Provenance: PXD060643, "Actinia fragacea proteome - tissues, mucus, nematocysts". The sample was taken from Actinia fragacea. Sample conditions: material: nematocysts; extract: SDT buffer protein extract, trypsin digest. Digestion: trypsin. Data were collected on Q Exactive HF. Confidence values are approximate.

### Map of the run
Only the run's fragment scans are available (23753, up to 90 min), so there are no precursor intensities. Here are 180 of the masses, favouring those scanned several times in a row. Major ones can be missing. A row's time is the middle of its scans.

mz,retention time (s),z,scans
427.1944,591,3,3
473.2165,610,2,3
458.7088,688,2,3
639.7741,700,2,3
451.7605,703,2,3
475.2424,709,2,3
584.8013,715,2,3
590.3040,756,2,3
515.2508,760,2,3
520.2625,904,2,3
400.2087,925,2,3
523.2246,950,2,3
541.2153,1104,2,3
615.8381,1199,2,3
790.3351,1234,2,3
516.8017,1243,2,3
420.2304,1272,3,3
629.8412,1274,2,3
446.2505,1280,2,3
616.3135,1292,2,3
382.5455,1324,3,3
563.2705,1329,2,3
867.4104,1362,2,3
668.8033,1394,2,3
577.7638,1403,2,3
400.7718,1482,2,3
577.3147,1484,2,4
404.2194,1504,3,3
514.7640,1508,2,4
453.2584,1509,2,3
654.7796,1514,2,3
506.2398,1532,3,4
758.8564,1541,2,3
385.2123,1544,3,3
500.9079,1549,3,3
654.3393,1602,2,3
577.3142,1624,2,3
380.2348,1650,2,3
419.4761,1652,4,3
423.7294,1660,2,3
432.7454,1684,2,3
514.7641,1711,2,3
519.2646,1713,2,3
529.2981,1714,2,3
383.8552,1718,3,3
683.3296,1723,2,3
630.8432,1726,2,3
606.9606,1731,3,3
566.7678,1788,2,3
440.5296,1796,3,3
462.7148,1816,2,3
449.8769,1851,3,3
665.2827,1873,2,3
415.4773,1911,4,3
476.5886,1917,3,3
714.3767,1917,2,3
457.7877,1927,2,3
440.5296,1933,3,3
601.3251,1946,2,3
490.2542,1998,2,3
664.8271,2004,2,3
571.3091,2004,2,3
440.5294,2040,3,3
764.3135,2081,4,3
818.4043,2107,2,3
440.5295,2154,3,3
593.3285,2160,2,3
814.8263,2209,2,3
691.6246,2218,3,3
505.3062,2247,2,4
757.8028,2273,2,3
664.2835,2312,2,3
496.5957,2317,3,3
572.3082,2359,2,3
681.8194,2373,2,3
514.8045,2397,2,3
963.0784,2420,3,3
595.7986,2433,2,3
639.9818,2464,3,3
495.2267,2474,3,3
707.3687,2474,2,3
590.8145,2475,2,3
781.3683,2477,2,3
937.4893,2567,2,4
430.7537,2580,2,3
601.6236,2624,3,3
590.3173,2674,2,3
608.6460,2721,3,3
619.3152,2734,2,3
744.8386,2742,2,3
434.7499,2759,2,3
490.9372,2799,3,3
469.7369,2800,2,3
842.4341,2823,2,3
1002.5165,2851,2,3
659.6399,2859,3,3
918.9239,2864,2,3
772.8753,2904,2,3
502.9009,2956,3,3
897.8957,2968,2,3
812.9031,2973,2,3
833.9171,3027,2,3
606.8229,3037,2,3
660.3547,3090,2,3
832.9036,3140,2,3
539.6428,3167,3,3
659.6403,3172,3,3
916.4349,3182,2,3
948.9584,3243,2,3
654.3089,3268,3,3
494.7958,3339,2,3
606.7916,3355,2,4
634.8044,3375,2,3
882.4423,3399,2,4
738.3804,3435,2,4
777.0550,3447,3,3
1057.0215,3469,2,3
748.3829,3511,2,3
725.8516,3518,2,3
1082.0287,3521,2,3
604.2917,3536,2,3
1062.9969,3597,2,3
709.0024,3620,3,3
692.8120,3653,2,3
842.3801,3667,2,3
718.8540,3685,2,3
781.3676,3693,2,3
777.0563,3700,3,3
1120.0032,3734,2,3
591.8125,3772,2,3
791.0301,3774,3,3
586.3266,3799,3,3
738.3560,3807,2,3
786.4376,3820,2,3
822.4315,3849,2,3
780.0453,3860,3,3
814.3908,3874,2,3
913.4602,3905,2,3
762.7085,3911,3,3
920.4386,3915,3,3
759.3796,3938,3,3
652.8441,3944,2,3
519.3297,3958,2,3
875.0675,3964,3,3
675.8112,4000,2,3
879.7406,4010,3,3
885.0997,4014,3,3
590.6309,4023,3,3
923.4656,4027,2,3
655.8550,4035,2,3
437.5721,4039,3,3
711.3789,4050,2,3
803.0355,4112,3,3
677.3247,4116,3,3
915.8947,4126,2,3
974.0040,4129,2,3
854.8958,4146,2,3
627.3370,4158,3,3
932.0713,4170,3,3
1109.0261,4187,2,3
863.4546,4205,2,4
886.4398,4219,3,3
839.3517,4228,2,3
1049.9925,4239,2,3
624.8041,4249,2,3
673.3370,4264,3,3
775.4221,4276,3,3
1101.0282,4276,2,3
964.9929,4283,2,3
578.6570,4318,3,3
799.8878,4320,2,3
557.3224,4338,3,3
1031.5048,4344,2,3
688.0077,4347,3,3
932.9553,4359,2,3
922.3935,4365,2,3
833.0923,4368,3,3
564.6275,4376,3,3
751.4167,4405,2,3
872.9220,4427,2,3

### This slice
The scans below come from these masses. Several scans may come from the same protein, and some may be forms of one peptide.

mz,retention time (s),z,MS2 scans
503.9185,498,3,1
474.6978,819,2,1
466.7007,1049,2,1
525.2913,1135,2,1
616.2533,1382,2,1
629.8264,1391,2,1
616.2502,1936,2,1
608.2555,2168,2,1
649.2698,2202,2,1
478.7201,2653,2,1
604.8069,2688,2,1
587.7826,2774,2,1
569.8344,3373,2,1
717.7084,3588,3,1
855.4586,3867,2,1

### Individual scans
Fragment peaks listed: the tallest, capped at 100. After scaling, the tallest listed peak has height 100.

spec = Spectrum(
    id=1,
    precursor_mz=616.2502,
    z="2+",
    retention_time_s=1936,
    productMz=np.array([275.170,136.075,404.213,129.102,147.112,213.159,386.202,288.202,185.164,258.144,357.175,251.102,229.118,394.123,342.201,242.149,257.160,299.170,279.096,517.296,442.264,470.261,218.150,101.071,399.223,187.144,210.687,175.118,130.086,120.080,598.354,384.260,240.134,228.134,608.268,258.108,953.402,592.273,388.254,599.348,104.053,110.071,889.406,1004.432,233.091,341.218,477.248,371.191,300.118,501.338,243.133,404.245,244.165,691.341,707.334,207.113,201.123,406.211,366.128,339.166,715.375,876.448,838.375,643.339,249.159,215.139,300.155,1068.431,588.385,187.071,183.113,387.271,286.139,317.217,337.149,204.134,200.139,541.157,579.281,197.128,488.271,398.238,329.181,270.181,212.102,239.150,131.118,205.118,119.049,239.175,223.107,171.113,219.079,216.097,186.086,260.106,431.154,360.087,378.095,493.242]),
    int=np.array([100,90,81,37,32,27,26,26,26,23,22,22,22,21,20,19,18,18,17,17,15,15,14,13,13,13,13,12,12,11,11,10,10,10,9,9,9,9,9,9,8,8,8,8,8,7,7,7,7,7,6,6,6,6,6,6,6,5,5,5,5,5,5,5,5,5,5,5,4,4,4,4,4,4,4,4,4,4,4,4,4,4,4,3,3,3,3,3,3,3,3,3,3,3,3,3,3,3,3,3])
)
Peptide: YDDM[Oxidation]VDAMQK [99%]
Annotated peaks: 275.170 [y(2)]; 136.075 [imm(Y)]; 129.102 [y(1)-H2O]; 147.112 [y(1)]; 258.144 [y(2)-NH3]; 251.102 [a(2)]; 394.123 [b(3)]; 257.160 [y(2)-H2O]; 279.096 [b(2)]; 101.071 [imm(Q)]; 130.086 [y(1)-NH3]; 953.402 [y(8)]; 592.273 [y(5)]; 104.053 [imm(M)]; 889.406 [y(8)-CH4SO]; 1004.432 [y(9)-CH4SO]; 477.248 [y(4)]; 691.341 [y(6)]; 406.211 [y(3)]; 366.128 [a(3)]; 838.375 [y(7)]; 1068.431 [y(9)]; 286.139 [int. VDA]; 541.157 [b(4)]; 378.095 [int. DDM[Oxidation]]

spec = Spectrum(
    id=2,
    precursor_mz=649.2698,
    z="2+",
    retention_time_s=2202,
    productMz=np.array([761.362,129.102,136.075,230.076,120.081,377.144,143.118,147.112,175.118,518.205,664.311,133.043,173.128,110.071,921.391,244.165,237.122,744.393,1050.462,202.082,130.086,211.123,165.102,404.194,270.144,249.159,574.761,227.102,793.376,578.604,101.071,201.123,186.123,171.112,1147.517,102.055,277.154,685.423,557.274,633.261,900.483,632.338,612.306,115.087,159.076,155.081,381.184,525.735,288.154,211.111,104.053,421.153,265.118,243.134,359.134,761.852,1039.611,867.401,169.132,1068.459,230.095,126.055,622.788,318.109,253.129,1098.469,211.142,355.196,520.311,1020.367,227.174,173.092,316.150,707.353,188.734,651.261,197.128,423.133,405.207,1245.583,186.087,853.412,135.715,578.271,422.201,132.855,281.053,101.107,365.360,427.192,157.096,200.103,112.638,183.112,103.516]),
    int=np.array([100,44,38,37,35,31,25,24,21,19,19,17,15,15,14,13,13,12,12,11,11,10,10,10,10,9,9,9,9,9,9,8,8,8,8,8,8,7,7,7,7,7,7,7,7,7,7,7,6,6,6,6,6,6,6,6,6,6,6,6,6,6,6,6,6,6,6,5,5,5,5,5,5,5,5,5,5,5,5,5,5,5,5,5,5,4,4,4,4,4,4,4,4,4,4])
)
Peptide: NDFC[Carbamidomethyl]PPYC[Carbamidomethyl]PK [99%]
Annotated peaks: 761.362 [y(6)]; 129.102 [y(1)-H2O]; 136.075 [imm(Y)]; 230.076 [b(2)]; 120.081 [imm(F)]; 377.144 [b(3)]; 147.112 [y(1)]; 518.205 [int. C[Carbamidomethyl]PPY]; 664.311 [y(5)]; 133.043 [imm(C(cam))]; 921.391 [y(7)]; 244.165 [y(2)]; 202.082 [a(2)]; 130.086 [y(1)-NH3]; 404.194 [y(3)]; 381.184 [y(6)^2+]; 421.153 [int. PYC[Carbamidomethyl]]; 359.134 [b(3)-H2O]; 1068.459 [y(8)]; 423.133 [int. DFC[Carbamidomethyl]]; 101.107 [imm(K)]

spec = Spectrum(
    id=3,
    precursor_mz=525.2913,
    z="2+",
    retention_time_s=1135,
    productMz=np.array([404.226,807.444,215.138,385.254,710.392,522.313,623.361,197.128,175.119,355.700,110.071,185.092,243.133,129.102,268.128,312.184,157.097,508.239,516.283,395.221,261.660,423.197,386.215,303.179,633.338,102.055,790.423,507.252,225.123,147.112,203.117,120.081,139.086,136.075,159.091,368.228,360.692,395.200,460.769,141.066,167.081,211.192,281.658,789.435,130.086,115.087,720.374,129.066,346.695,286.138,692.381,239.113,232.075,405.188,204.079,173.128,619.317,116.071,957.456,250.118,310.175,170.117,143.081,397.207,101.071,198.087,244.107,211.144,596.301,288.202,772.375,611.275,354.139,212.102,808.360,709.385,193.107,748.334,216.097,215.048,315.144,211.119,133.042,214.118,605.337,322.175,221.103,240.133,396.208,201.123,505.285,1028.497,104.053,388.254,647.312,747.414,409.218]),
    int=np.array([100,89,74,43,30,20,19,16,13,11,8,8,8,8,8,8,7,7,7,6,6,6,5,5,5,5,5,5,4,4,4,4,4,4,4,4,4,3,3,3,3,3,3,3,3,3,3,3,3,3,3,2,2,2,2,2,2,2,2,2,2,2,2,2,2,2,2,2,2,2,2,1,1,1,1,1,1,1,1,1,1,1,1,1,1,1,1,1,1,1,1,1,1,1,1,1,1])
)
Peptide: ELPSTHPIR [99%]
Annotated peaks: 404.226 [y(7)^2+]; 807.444 [y(7)]; 215.138 [a(2)]; 385.254 [y(3)]; 710.392 [y(6)]; 522.313 [y(4)]; 623.361 [y(5)]; 175.119 [y(1)]; 355.700 [y(6)^2+]; 110.071 [imm(H)]; 185.092 [int. PS]; 243.133 [b(2)]; 268.128 [int. PST-H2O]; 312.184 [y(5)^2+]; 157.097 [int. PS-CO]; 516.283 [precursor-H2O^2+]; 395.221 [y(7)-H2O^2+]; 261.660 [y(4)^2+]; 423.197 [int. PSTH]; 303.179 [y(5)-H2O^2+]; 633.338 [int. PSTHPI]; 102.055 [a(1)]; 790.423 [y(7)-NH3]; 225.123 [b(2)-H2O]; 368.228 [y(3)-NH3]; 460.769 [y(8)^2+]; 167.081 [int. PS-H2O]; 789.435 [y(7)-H2O]; 346.695 [y(6)-H2O^2+]; 286.138 [int. PST]; 692.381 [y(6)-H2O]; 239.113 [int. TH]; 211.144 [int. LP]; 288.202 [y(2)]; 211.119 [int. TH-CO]; 322.175 [b(3)-H2O]; 221.103 [int. TH-H2O]; 505.285 [y(4)-NH3]; 647.312 [b(6)-H2O]

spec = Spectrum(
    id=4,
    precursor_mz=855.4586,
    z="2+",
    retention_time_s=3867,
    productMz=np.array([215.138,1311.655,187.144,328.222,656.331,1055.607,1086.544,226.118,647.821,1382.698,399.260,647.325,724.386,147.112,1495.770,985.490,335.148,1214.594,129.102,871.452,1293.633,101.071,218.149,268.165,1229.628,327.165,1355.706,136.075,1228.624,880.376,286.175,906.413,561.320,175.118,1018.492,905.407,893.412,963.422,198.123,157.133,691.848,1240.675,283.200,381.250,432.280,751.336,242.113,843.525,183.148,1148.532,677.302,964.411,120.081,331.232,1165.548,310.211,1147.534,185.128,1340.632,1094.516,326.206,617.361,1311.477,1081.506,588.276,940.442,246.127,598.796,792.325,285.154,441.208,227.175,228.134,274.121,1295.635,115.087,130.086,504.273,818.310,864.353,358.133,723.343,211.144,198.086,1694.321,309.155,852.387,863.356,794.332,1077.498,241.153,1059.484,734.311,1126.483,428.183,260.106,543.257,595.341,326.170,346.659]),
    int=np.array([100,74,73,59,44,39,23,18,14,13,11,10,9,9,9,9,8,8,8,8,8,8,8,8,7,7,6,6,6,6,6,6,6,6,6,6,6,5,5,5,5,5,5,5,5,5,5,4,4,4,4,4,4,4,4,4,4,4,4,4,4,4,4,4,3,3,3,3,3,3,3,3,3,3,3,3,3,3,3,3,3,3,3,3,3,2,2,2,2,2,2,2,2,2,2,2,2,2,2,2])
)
Peptide: TILAPQTNFYETLAK [99%]
Annotated peaks: 215.138 [b(2)]; 1311.655 [y(11)]; 187.144 [a(2)]; 328.222 [b(3)]; 656.331 [y(11)^2+]; 1086.544 [y(9)]; 226.118 [int. PQ]; 647.821 [y(11)-NH3^2+]; 1382.698 [y(12)]; 399.260 [b(4)]; 647.325 [y(11)-H2O^2+]; 724.386 [y(6)]; 147.112 [y(1)]; 1495.770 [y(13)]; 985.490 [y(8)]; 1214.594 [y(10)]; 129.102 [y(1)-H2O]; 871.452 [y(7)]; 1293.633 [y(11)-H2O]; 101.071 [imm(Q)]; 218.149 [y(2)]; 268.165 [int. TLA-H2O]; 327.165 [int. PQT]; 136.075 [imm(Y)]; 286.175 [int. TLA]; 561.320 [y(5)]; 198.123 [int. PQ-CO]; 157.133 [int. LA-CO]; 691.848 [y(12)^2+]; 381.250 [b(4)-H2O]; 432.280 [y(4)]; 751.336 [int. PQTNFY]; 120.081 [imm(F)]; 331.232 [y(3)]; 310.211 [b(3)-H2O]; 185.128 [int. LA]; 588.276 [int. PQTNF]; 598.796 [y(10)-H2O^2+]; 441.208 [int. PQTN]; 227.175 [int. IL]; 130.086 [y(1)-NH3]; 309.155 [int. PQT-H2O]
Probable second peptide in the scan: ASTAGSLM[Oxidation]NDEKLPILIDNLDC[Carbamidomethyl]R [z=3] - 175.118 [y(1)]; 335.148 [y(2)]; 677.302 [y(5)]; 792.325 [y(6)]; 905.407 [y(7)]; 1018.492 [y(8)]; 1228.624 [y(10)]

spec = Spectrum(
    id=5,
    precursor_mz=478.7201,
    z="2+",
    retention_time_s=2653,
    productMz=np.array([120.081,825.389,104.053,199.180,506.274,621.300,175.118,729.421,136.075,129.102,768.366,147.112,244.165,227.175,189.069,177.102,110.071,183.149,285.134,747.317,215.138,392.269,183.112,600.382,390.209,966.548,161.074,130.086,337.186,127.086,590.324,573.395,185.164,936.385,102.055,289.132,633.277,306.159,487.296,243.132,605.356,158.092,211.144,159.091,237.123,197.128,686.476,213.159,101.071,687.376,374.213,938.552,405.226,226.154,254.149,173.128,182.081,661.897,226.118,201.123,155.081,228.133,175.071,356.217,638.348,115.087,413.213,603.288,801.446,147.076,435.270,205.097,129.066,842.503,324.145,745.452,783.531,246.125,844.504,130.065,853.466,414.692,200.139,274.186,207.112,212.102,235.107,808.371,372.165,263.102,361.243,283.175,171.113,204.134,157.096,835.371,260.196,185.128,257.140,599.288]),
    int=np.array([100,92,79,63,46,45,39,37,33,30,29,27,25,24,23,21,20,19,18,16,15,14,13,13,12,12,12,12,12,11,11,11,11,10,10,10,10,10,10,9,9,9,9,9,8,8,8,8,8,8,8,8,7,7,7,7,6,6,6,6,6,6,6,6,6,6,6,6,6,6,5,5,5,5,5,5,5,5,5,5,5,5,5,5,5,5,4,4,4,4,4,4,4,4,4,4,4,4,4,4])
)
Peptide: MGFDTVMR [99%]
Annotated peaks: 120.081 [imm(F)]; 825.389 [y(7)]; 104.053 [imm(M)]; 506.274 [y(4)]; 621.300 [y(5)]; 175.118 [y(1)]; 768.366 [y(6)]; 189.069 [b(2)]; 161.074 [a(2)]; 289.132 [y(2)-NH3]; 306.159 [y(2)]; 158.092 [y(1)-NH3]; 405.226 [y(3)]; 603.288 [y(5)-H2O]

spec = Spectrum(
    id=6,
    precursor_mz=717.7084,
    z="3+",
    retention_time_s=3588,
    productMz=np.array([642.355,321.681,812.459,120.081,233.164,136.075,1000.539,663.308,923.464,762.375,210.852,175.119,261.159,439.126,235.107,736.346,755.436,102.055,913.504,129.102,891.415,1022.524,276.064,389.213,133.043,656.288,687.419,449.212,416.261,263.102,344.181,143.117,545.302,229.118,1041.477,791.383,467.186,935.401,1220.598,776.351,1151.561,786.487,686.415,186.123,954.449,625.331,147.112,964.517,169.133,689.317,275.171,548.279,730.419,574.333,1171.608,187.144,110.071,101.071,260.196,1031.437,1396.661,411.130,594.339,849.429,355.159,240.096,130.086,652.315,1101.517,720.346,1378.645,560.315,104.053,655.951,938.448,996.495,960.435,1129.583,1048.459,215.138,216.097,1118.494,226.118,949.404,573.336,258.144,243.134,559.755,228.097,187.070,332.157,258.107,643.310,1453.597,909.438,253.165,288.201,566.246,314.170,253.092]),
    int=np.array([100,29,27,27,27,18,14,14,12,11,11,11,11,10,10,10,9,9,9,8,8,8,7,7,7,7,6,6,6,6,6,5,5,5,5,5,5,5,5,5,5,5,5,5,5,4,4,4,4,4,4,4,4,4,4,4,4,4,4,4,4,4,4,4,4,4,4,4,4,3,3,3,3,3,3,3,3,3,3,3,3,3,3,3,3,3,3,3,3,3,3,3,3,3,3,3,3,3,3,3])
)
Peptide: LFPVHDVDVESTGLPEQIR [99%]
Annotated peaks: 642.355 [y(5)]; 321.681 [y(5)^2+]; 812.459 [y(7)]; 120.081 [imm(F)]; 233.164 [a(2)]; 1000.539 [y(9)]; 663.308 [int. PVHDVD]; 923.464 [b(8)]; 175.119 [y(1)]; 261.159 [b(2)]; 755.436 [y(6)]; 102.055 [imm(E)]; 913.504 [y(8)]; 1022.524 [b(9)]; 449.212 [int. PVHD]; 416.261 [y(3)]; 545.302 [y(4)]; 229.118 [int. VE]; 467.186 [int. HDVD]; 1220.598 [b(11)-H2O]; 1151.561 [b(10)]; 625.331 [y(5)-NH3]; 548.279 [int. PVHDV]; 110.071 [imm(H)]; 101.071 [imm(Q)]; 1396.661 [b(13)]; 594.339 [b(5)]; 355.159 [int. PEQ]; 240.096 [int. EQ-H2O]; 1378.645 [b(13)-H2O]; 1129.583 [y(10)]; 258.107 [int. EQ]; 288.201 [y(2)]; 314.170 [int. VDV]; 253.092 [int. HD]

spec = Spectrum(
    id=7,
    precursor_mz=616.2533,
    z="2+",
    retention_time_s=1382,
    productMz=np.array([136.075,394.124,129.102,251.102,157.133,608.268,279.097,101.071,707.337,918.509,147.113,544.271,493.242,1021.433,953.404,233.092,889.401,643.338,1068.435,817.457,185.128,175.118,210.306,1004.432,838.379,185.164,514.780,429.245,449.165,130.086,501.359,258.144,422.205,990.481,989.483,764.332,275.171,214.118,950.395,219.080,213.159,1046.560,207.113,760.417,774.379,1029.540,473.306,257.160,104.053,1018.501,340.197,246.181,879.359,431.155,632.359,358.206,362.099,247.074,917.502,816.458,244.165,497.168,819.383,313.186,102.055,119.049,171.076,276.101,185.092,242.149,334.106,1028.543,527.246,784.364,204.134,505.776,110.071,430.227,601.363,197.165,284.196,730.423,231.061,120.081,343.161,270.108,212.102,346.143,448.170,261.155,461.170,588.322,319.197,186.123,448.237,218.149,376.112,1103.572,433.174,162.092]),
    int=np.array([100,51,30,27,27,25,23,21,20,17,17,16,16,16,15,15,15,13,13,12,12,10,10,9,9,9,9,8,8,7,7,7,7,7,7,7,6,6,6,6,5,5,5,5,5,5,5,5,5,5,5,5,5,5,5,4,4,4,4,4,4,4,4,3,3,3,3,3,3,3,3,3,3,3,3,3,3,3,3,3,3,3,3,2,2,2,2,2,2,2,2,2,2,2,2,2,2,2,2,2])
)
The same precursor as scan 1, but 9 min earlier. A modification may sit on another residue here, which would move the fragments between the two sites. Recurring here: scan 1's b(2), b(3), y(1), y(2), y(7), y(8) and y(9).
Peptide: YDDMVDAM[Oxidation]QK [99%]
Annotated peaks: 136.075 [imm(Y)]; 394.124 [b(3)]; 129.102 [y(1)-H2O]; 251.102 [a(2)]; 608.268 [y(5)]; 279.097 [b(2)]; 101.071 [imm(Q)]; 707.337 [y(6)]; 147.113 [y(1)]; 544.271 [y(5)-CH4SO]; 493.242 [y(4)]; 953.404 [y(8)]; 889.401 [y(8)-CH4SO]; 643.338 [y(6)-CH4SO]; 1068.435 [y(9)]; 1004.432 [y(9)-CH4SO]; 838.379 [y(7)]; 429.245 [y(4)-CH4SO]; 130.086 [y(1)-NH3]; 258.144 [y(2)-NH3]; 422.205 [y(3)]; 275.171 [y(2)]; 219.080 [int. AM[Oxidation]]; 774.379 [y(7)-CH4SO]; 257.160 [y(2)-H2O]; 104.053 [imm(M)]; 358.206 [y(3)-CH4SO]; 362.099 [int. DDM]; 247.074 [int. DM]; 276.101 [int. M[Oxidation]Q]; 334.106 [int. DAM[Oxidation]]; 231.061 [int. DD]; 346.143 [int. DMV]; 461.170 [int. DDMV]; 376.112 [b(3)-H2O]; 433.174 [int. VDAM[Oxidation]]
Probable second peptide in the scan: VNEEQAIETAK [z=2] - 214.118 [b(2)]; 218.149 [y(2)]; 319.197 [y(3)]; 343.161 [b(3)]; 448.237 [y(4)]; 632.359 [y(6)]; 760.417 [y(7)]; 1018.501 [y(9)]

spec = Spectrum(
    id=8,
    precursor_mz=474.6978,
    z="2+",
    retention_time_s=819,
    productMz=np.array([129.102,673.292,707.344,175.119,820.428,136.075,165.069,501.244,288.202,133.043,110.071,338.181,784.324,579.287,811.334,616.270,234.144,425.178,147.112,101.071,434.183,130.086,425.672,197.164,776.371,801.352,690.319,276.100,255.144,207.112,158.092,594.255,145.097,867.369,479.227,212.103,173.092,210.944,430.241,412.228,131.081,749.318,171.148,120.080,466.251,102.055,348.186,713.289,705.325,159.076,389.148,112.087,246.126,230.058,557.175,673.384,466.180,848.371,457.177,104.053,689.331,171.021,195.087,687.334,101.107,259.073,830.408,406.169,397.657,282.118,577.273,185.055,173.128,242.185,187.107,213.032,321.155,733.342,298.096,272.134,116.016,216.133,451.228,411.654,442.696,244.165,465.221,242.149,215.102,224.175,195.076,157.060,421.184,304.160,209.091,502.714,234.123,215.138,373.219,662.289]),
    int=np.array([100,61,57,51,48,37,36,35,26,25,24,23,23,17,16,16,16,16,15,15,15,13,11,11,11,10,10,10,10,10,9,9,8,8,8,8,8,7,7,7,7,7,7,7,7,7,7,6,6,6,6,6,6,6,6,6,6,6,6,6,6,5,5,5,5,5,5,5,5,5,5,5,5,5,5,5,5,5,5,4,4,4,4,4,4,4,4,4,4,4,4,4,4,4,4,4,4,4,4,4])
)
Peptide: M[Oxidation]QGDYYR [99%]
Annotated peaks: 673.292 [y(5)]; 175.119 [y(1)]; 136.075 [imm(Y)]; 501.244 [y(3)]; 338.181 [y(2)]; 784.324 [y(6)-NH3]; 616.270 [y(4)]; 101.071 [imm(Q)]; 801.352 [y(6)]; 276.100 [b(2)]; 158.092 [y(1)-NH3]; 212.103 [b(2)-CH4SO]; 112.087 [imm(R-NH3)]; 466.180 [precursor-NH3^2+]; 104.053 [imm(M)]; 259.073 [b(2)-NH3]; 321.155 [y(2)-NH3]; 442.696 [precursor-CH4SO^2+]
Probable second peptide in the scan: KLQQFER [z=2] - 242.185 [b(2)]; 304.160 [y(2)]; 451.228 [y(3)]; 579.287 [y(4)]; 707.344 [y(5)]; 820.428 [y(6)]

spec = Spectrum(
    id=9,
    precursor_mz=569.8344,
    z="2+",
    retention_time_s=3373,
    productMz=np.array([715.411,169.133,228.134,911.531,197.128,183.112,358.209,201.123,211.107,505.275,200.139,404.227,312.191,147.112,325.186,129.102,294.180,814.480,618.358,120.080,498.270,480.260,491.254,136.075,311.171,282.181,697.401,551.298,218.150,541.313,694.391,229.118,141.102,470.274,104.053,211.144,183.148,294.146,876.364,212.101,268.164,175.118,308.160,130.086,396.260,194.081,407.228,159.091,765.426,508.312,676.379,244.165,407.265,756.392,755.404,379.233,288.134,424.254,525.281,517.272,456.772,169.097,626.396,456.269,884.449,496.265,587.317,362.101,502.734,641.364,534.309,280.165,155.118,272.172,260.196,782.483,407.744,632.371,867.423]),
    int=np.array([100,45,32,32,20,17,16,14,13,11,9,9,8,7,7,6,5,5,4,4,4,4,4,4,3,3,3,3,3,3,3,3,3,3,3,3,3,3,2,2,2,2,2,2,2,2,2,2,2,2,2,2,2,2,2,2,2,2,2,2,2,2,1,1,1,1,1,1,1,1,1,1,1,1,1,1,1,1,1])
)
Peptide: LNPVPLTWAK [99%]
Annotated peaks: 715.411 [y(6)]; 169.133 [int. PV-CO]; 228.134 [b(2)]; 911.531 [y(8)]; 197.128 [int. PV]; 358.209 [y(6)^2+]; 201.123 [y(2)-NH3]; 211.107 [b(2)-NH3]; 505.275 [y(4)]; 200.139 [a(2)]; 404.227 [y(3)]; 312.191 [int. PLT]; 147.112 [y(1)]; 325.186 [b(3)]; 129.102 [y(1)-H2O]; 294.180 [int. PVP]; 814.480 [y(7)]; 618.358 [y(5)]; 498.270 [int. PLTW]; 311.171 [int. NPV]; 697.401 [y(6)-H2O]; 218.150 [y(2)]; 694.391 [int. PVPLTW]; 211.144 [int. PL]; 183.148 [int. PL-CO]; 212.101 [int. NP]; 308.160 [b(3)-NH3]; 130.086 [y(1)-NH3]; 396.260 [a(4)]; 407.228 [b(4)-NH3]; 159.091 [imm(W)]; 508.312 [int. PVPLT]; 407.265 [int. PVPL]; 288.134 [int. TW]; 424.254 [b(4)]; 456.772 [y(8)^2+ isotope]; 456.269 [y(8)^2+]; 407.744 [y(7)^2+]

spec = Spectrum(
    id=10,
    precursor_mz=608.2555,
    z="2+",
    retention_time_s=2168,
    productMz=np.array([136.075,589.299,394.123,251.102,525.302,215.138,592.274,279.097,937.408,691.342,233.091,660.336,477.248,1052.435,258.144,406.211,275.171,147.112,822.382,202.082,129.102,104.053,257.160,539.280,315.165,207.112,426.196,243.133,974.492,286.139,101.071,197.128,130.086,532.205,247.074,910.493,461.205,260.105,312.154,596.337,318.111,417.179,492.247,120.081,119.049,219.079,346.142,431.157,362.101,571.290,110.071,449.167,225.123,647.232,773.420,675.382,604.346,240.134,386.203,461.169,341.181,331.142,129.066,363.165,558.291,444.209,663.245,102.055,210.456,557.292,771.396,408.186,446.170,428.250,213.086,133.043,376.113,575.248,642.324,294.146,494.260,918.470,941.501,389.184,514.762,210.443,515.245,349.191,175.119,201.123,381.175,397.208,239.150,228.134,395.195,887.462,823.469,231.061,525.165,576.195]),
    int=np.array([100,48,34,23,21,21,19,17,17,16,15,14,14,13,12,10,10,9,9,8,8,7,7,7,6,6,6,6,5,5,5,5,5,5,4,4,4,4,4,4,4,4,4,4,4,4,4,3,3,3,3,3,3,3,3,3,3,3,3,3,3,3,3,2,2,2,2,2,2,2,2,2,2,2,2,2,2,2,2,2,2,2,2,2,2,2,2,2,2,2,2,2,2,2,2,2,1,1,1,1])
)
Against scan 1, the neutral mass is about 15.99 Da lighter. Recurring here: scan 1's b(2), b(3), y(1), y(2), y(3), y(4), y(5) and y(6). Moved by the same mass: scan 1's b(4) to 525.165, y(7) to 822.382, y(8) to 937.408, y(9) to 1052.435.
Peptide: YDDMVDAMQK [99%]
Annotated peaks: 136.075 [imm(Y)]; 394.123 [b(3)]; 251.102 [a(2)]; 592.274 [y(5)]; 279.097 [b(2)]; 937.408 [y(8)]; 691.342 [y(6)]; 477.248 [y(4)]; 1052.435 [y(9)]; 258.144 [y(2)-NH3]; 406.211 [y(3)]; 275.171 [y(2)]; 147.112 [y(1)]; 822.382 [y(7)]; 129.102 [y(1)-H2O]; 104.053 [imm(M)]; 257.160 [y(2)-H2O]; 286.139 [int. VDA]; 101.071 [imm(Q)]; 130.086 [y(1)-NH3]; 247.074 [int. DM]; 260.105 [int. MQ]; 318.111 [int. DAM]; 417.179 [int. MVDA]; 219.079 [int. DM-CO]; 346.142 [int. DMV]; 362.101 [int. DDM]; 461.169 [int. DDMV]; 331.142 [int. AMQ]; 446.170 [int. DAMQ]; 376.113 [b(3)-H2O]; 575.248 [y(5)-NH3]; 389.184 [y(3)-NH3]; 231.061 [int. DD]; 525.165 [b(4)]

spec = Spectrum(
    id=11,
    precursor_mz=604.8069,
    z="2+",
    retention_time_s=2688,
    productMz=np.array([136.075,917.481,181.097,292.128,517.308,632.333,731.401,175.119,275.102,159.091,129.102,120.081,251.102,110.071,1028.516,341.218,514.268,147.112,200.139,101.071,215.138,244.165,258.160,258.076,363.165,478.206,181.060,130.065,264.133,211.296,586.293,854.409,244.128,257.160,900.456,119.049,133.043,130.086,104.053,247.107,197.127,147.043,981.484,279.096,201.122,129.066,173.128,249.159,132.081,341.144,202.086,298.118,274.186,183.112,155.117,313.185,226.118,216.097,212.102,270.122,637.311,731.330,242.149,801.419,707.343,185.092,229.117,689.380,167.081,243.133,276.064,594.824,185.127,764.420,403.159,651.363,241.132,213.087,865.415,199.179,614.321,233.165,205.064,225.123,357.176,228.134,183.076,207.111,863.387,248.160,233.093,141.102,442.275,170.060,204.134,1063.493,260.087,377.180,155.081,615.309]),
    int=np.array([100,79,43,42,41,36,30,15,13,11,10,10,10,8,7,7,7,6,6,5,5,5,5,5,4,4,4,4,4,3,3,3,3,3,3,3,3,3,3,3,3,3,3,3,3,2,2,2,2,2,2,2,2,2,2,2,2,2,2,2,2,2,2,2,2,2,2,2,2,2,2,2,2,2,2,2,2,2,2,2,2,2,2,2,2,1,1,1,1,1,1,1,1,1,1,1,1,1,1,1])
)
Peptide: YQWVDGSVVR [99%]
Annotated peaks: 136.075 [imm(Y)]; 917.481 [y(8)]; 292.128 [b(2)]; 517.308 [y(5)]; 632.333 [y(6)]; 731.401 [y(7)]; 175.119 [y(1)]; 275.102 [b(2)-NH3]; 159.091 [imm(W)]; 1028.516 [y(9)-NH3]; 514.268 [y(9)-H2O^2+]; 101.071 [imm(Q)]; 478.206 [b(3)]; 264.133 [a(2)]; 244.128 [int. GSV]; 257.160 [y(2)-NH3]; 900.456 [y(8)-NH3]; 274.186 [y(2)]; 226.118 [int. GSV-H2O]; 614.321 [y(6)-H2O]; 442.275 [y(4)-H2O]; 260.087 [int. DGS]; 615.309 [y(6)-NH3]

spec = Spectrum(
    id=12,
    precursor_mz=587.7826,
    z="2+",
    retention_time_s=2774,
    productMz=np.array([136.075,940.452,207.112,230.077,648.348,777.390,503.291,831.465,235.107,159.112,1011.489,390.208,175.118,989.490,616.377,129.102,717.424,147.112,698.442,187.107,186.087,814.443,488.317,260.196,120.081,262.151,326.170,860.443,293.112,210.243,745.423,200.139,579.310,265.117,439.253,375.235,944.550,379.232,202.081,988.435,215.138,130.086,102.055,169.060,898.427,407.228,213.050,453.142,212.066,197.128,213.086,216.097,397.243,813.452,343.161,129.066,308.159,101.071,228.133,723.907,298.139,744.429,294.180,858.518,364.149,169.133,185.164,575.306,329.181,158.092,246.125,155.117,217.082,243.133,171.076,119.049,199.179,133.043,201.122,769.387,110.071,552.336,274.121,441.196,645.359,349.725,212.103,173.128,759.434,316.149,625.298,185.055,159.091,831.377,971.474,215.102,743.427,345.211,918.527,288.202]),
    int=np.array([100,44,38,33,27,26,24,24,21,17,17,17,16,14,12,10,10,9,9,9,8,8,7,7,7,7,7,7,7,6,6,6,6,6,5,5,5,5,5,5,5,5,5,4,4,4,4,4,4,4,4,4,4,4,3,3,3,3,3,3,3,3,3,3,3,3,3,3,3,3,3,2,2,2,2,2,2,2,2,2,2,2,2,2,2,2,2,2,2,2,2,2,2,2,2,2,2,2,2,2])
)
Peptide: YAYEC[Carbamidomethyl]LISR [99%]
Annotated peaks: 136.075 [imm(Y)]; 940.452 [y(7)]; 207.112 [a(2)]; 648.348 [y(5)]; 777.390 [y(6)]; 235.107 [b(2)]; 1011.489 [y(8)]; 175.118 [y(1)]; 488.317 [y(4)]; 262.151 [y(2)]; 293.112 [int. YE]; 265.117 [int. YE-CO]; 375.235 [y(3)]; 102.055 [imm(E)]; 453.142 [int. YEC[Carbamidomethyl]]; 364.149 [int. AYE]; 158.092 [y(1)-NH3]; 246.125 [int. C[Carbamidomethyl]L-CO]; 133.043 [imm(C(cam))]; 201.122 [int. IS]; 274.121 [int. C[Carbamidomethyl]L]; 173.128 [int. IS-CO]

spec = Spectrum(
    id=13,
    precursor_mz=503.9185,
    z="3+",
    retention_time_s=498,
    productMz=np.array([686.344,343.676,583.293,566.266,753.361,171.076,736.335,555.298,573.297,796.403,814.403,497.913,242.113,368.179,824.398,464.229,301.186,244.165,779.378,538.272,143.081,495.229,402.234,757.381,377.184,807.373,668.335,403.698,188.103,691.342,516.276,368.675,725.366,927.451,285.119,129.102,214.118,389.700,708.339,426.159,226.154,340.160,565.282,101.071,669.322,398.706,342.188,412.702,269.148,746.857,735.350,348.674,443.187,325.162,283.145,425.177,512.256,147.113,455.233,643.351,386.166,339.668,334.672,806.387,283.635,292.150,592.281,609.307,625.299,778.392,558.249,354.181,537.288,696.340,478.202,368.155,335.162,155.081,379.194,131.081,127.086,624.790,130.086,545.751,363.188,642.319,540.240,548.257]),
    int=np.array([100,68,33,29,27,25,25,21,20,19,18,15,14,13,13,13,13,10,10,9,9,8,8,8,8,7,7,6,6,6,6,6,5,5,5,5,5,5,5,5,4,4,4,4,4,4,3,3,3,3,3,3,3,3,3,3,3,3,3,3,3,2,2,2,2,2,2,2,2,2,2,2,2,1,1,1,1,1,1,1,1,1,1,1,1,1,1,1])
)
Peptide: GDEKKQAQDHPTR [25%] / anything else [75%]
Annotated peaks: 686.344 [b(6)]; 343.676 [b(6)^2+]; 753.361 [y(6)]; 736.335 [y(6)-NH3]; 497.913 [precursor-H2O^3+]; 368.179 [y(6)-H2O^2+]; 824.398 [y(7)]; 757.381 [b(7)]; 377.184 [y(6)^2+]; 807.373 [y(7)-NH3]; 668.335 [b(6)-H2O]; 403.698 [y(7)-H2O^2+]; 368.675 [y(6)-NH3^2+]; 101.071 [imm(Q)]; 669.322 [b(6)-NH3]; 412.702 [y(7)^2+]; 735.350 [y(6)-H2O]; 443.187 [int. QAQD]; 334.672 [b(6)-H2O^2+]; 806.387 [y(7)-H2O]; 625.299 [y(5)]; 478.202 [int. QDHP]; 335.162 [b(6)-NH3^2+]; 379.194 [b(7)^2+]

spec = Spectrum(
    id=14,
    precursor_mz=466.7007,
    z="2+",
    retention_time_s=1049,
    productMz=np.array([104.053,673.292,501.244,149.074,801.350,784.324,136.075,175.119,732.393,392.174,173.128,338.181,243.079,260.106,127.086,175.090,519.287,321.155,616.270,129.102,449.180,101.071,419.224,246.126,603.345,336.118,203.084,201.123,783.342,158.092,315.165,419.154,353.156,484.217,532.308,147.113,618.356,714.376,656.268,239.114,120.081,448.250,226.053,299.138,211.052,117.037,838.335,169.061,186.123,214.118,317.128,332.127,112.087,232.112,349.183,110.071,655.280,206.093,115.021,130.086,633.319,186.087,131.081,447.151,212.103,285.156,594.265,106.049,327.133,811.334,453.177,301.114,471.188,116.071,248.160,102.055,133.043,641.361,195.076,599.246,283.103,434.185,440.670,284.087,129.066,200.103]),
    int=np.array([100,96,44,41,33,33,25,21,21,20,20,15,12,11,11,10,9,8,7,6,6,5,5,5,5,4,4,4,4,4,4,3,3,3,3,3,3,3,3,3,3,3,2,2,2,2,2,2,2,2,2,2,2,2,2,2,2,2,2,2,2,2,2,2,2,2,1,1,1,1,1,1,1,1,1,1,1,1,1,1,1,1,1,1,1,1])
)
Relative to scan 8, the neutral mass is about 15.99 Da lighter. The peaks in common include scan 8's y(1), y(2), y(3), y(4), y(5) and y(6). Shifted by that mass: scan 8's b(2) to 260.106.
Peptide: MQGDYYR [99%]
Annotated peaks: 104.053 [imm(M)]; 673.292 [y(5)]; 501.244 [y(3)]; 801.350 [y(6)]; 784.324 [y(6)-NH3]; 136.075 [imm(Y)]; 175.119 [y(1)]; 392.174 [y(6)-H2O^2+]; 338.181 [y(2)]; 243.079 [b(2)-NH3]; 260.106 [b(2)]; 321.155 [y(2)-NH3]; 616.270 [y(4)]; 101.071 [imm(Q)]; 336.118 [int. GDY]; 783.342 [y(6)-H2O]; 158.092 [y(1)-NH3]; 484.217 [y(3)-NH3]; 656.268 [y(5)-NH3]; 299.138 [int. YY-CO]; 317.128 [b(3)]; 112.087 [imm(R-NH3)]; 232.112 [a(2)]; 655.280 [y(5)-H2O]; 186.087 [int. QG]; 327.133 [int. YY]; 301.114 [int. QGD]; 599.246 [y(4)-NH3]

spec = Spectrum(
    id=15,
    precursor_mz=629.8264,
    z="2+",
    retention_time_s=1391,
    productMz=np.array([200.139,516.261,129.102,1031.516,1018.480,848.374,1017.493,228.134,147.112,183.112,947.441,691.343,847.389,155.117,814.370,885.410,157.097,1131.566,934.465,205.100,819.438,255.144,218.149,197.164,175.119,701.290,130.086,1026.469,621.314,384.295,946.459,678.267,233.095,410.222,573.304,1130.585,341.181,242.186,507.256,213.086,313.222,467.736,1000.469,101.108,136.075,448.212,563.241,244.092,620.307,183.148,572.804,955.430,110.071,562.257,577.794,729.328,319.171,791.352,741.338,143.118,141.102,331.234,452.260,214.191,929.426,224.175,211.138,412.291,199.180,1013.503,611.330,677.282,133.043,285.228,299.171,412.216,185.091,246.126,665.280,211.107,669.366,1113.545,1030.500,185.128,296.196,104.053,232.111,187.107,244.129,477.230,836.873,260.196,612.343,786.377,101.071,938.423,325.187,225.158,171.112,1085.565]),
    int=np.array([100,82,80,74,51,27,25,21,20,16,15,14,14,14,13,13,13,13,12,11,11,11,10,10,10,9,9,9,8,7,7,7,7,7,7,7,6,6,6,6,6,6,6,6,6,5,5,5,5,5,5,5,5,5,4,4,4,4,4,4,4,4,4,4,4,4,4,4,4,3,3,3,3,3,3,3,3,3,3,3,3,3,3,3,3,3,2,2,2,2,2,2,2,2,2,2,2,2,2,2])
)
Peptide: NLPDKAC[Carbamidomethyl]ELAK [99%]
Annotated peaks: 200.139 [a(2)]; 516.261 [y(9)^2+]; 129.102 [y(1)-H2O]; 1031.516 [y(9)]; 228.134 [b(2)]; 147.112 [y(1)]; 691.343 [y(6)]; 934.465 [y(8)]; 819.438 [y(7)]; 218.149 [y(2)]; 701.290 [int. PDKAC[Carbamidomethyl]E]; 130.086 [y(1)-NH3]; 621.314 [precursor-NH3^2+]; 410.222 [y(7)^2+]; 573.304 [y(10)^2+ isotope]; 341.181 [int. PDK]; 507.256 [y(9)-H2O^2+]; 313.222 [y(3)-H2O]; 467.736 [y(8)^2+]; 101.108 [imm(K)]; 620.307 [y(5)]; 572.804 [y(10)^2+]; 331.234 [y(3)]; 1013.503 [y(9)-H2O]; 133.043 [imm(C(cam))]; 412.216 [int. PDKA]; 211.107 [b(2)-NH3]; 325.187 [b(3)]

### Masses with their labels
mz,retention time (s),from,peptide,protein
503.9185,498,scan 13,GDEKKQAQDHPTR (only a guess),"BRISC and BRCA1-A complex member 1 (A0A6P8IMD6), if the peptide is right"
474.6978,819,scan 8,M[Oxidation]QGDYYR,14-3-3-like protein 2 (A0A6P8IGQ7)
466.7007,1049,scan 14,MQGDYYR,14-3-3-like protein 2 (A0A6P8IGQ7)
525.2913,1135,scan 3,ELPSTHPIR,14-3-3-like protein 2 (A0A6P8IGQ7)
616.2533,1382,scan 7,YDDMVDAM[Oxidation]QK,14-3-3-like protein 2 (A0A6P8IGQ7)
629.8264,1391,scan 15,NLPDKAC[Carbamidomethyl]ELAK,14-3-3-like protein 2 (A0A6P8IGQ7)
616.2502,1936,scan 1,YDDM[Oxidation]VDAMQK,14-3-3-like protein 2 (A0A6P8IGQ7)
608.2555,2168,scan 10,YDDMVDAMQK,14-3-3-like protein 2 (A0A6P8IGQ7)
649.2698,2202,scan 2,NDFC[Carbamidomethyl]PPYC[Carbamidomethyl]PK,Mucin-5AC-like (A0A6P8H780)
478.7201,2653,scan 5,MGFDTVMR,Protein transport protein Sec24C-like isoform X1 (A0A6P8IAH2)
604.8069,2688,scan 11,YQWVDGSVVR,Mucin-5AC-like (A0A6P8H780)
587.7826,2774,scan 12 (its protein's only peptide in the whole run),YAYEC[Carbamidomethyl]LISR,Uncharacterized protein LOC116300186 (A0A6P8I8H0) (rests on one peptide)
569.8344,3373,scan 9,LNPVPLTWAK,Mucin-5AC-like (A0A6P8H780)
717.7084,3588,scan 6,LFPVHDVDVESTGLPEQIR,Protein transport protein Sec24C-like isoform X1 (A0A6P8IAH2)
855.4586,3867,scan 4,TILAPQTNFYETLAK,Protein transport protein Sec24C-like isoform X1 (A0A6P8IAH2)

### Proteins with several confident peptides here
- Scans 1, 3, 7, 8, 10, 14 and 15: 4 peptides of 14-3-3-like protein 2 (LOC116301142, A0A6P8IGQ7, Actinia tenebrosa). These scans cover residues 21-30, 129-135, 166-174 and 190-200 of its 249 residues.
- Scans 2, 9 and 11: 3 peptides of Mucin-5AC-like (LOC116289460, A0A6P8H780, Actinia tenebrosa). These scans cover residues 800-809, 859-868 and 1133-1142 of its 1165 residues.
- Scans 4, 5 and 6: 3 peptides of Protein transport protein Sec24C-like isoform X1 (LOC116297580, A0A6P8IAH2, Actinia tenebrosa). These scans cover residues 775-789, 851-858 and 1055-1073 of its 1199 residues.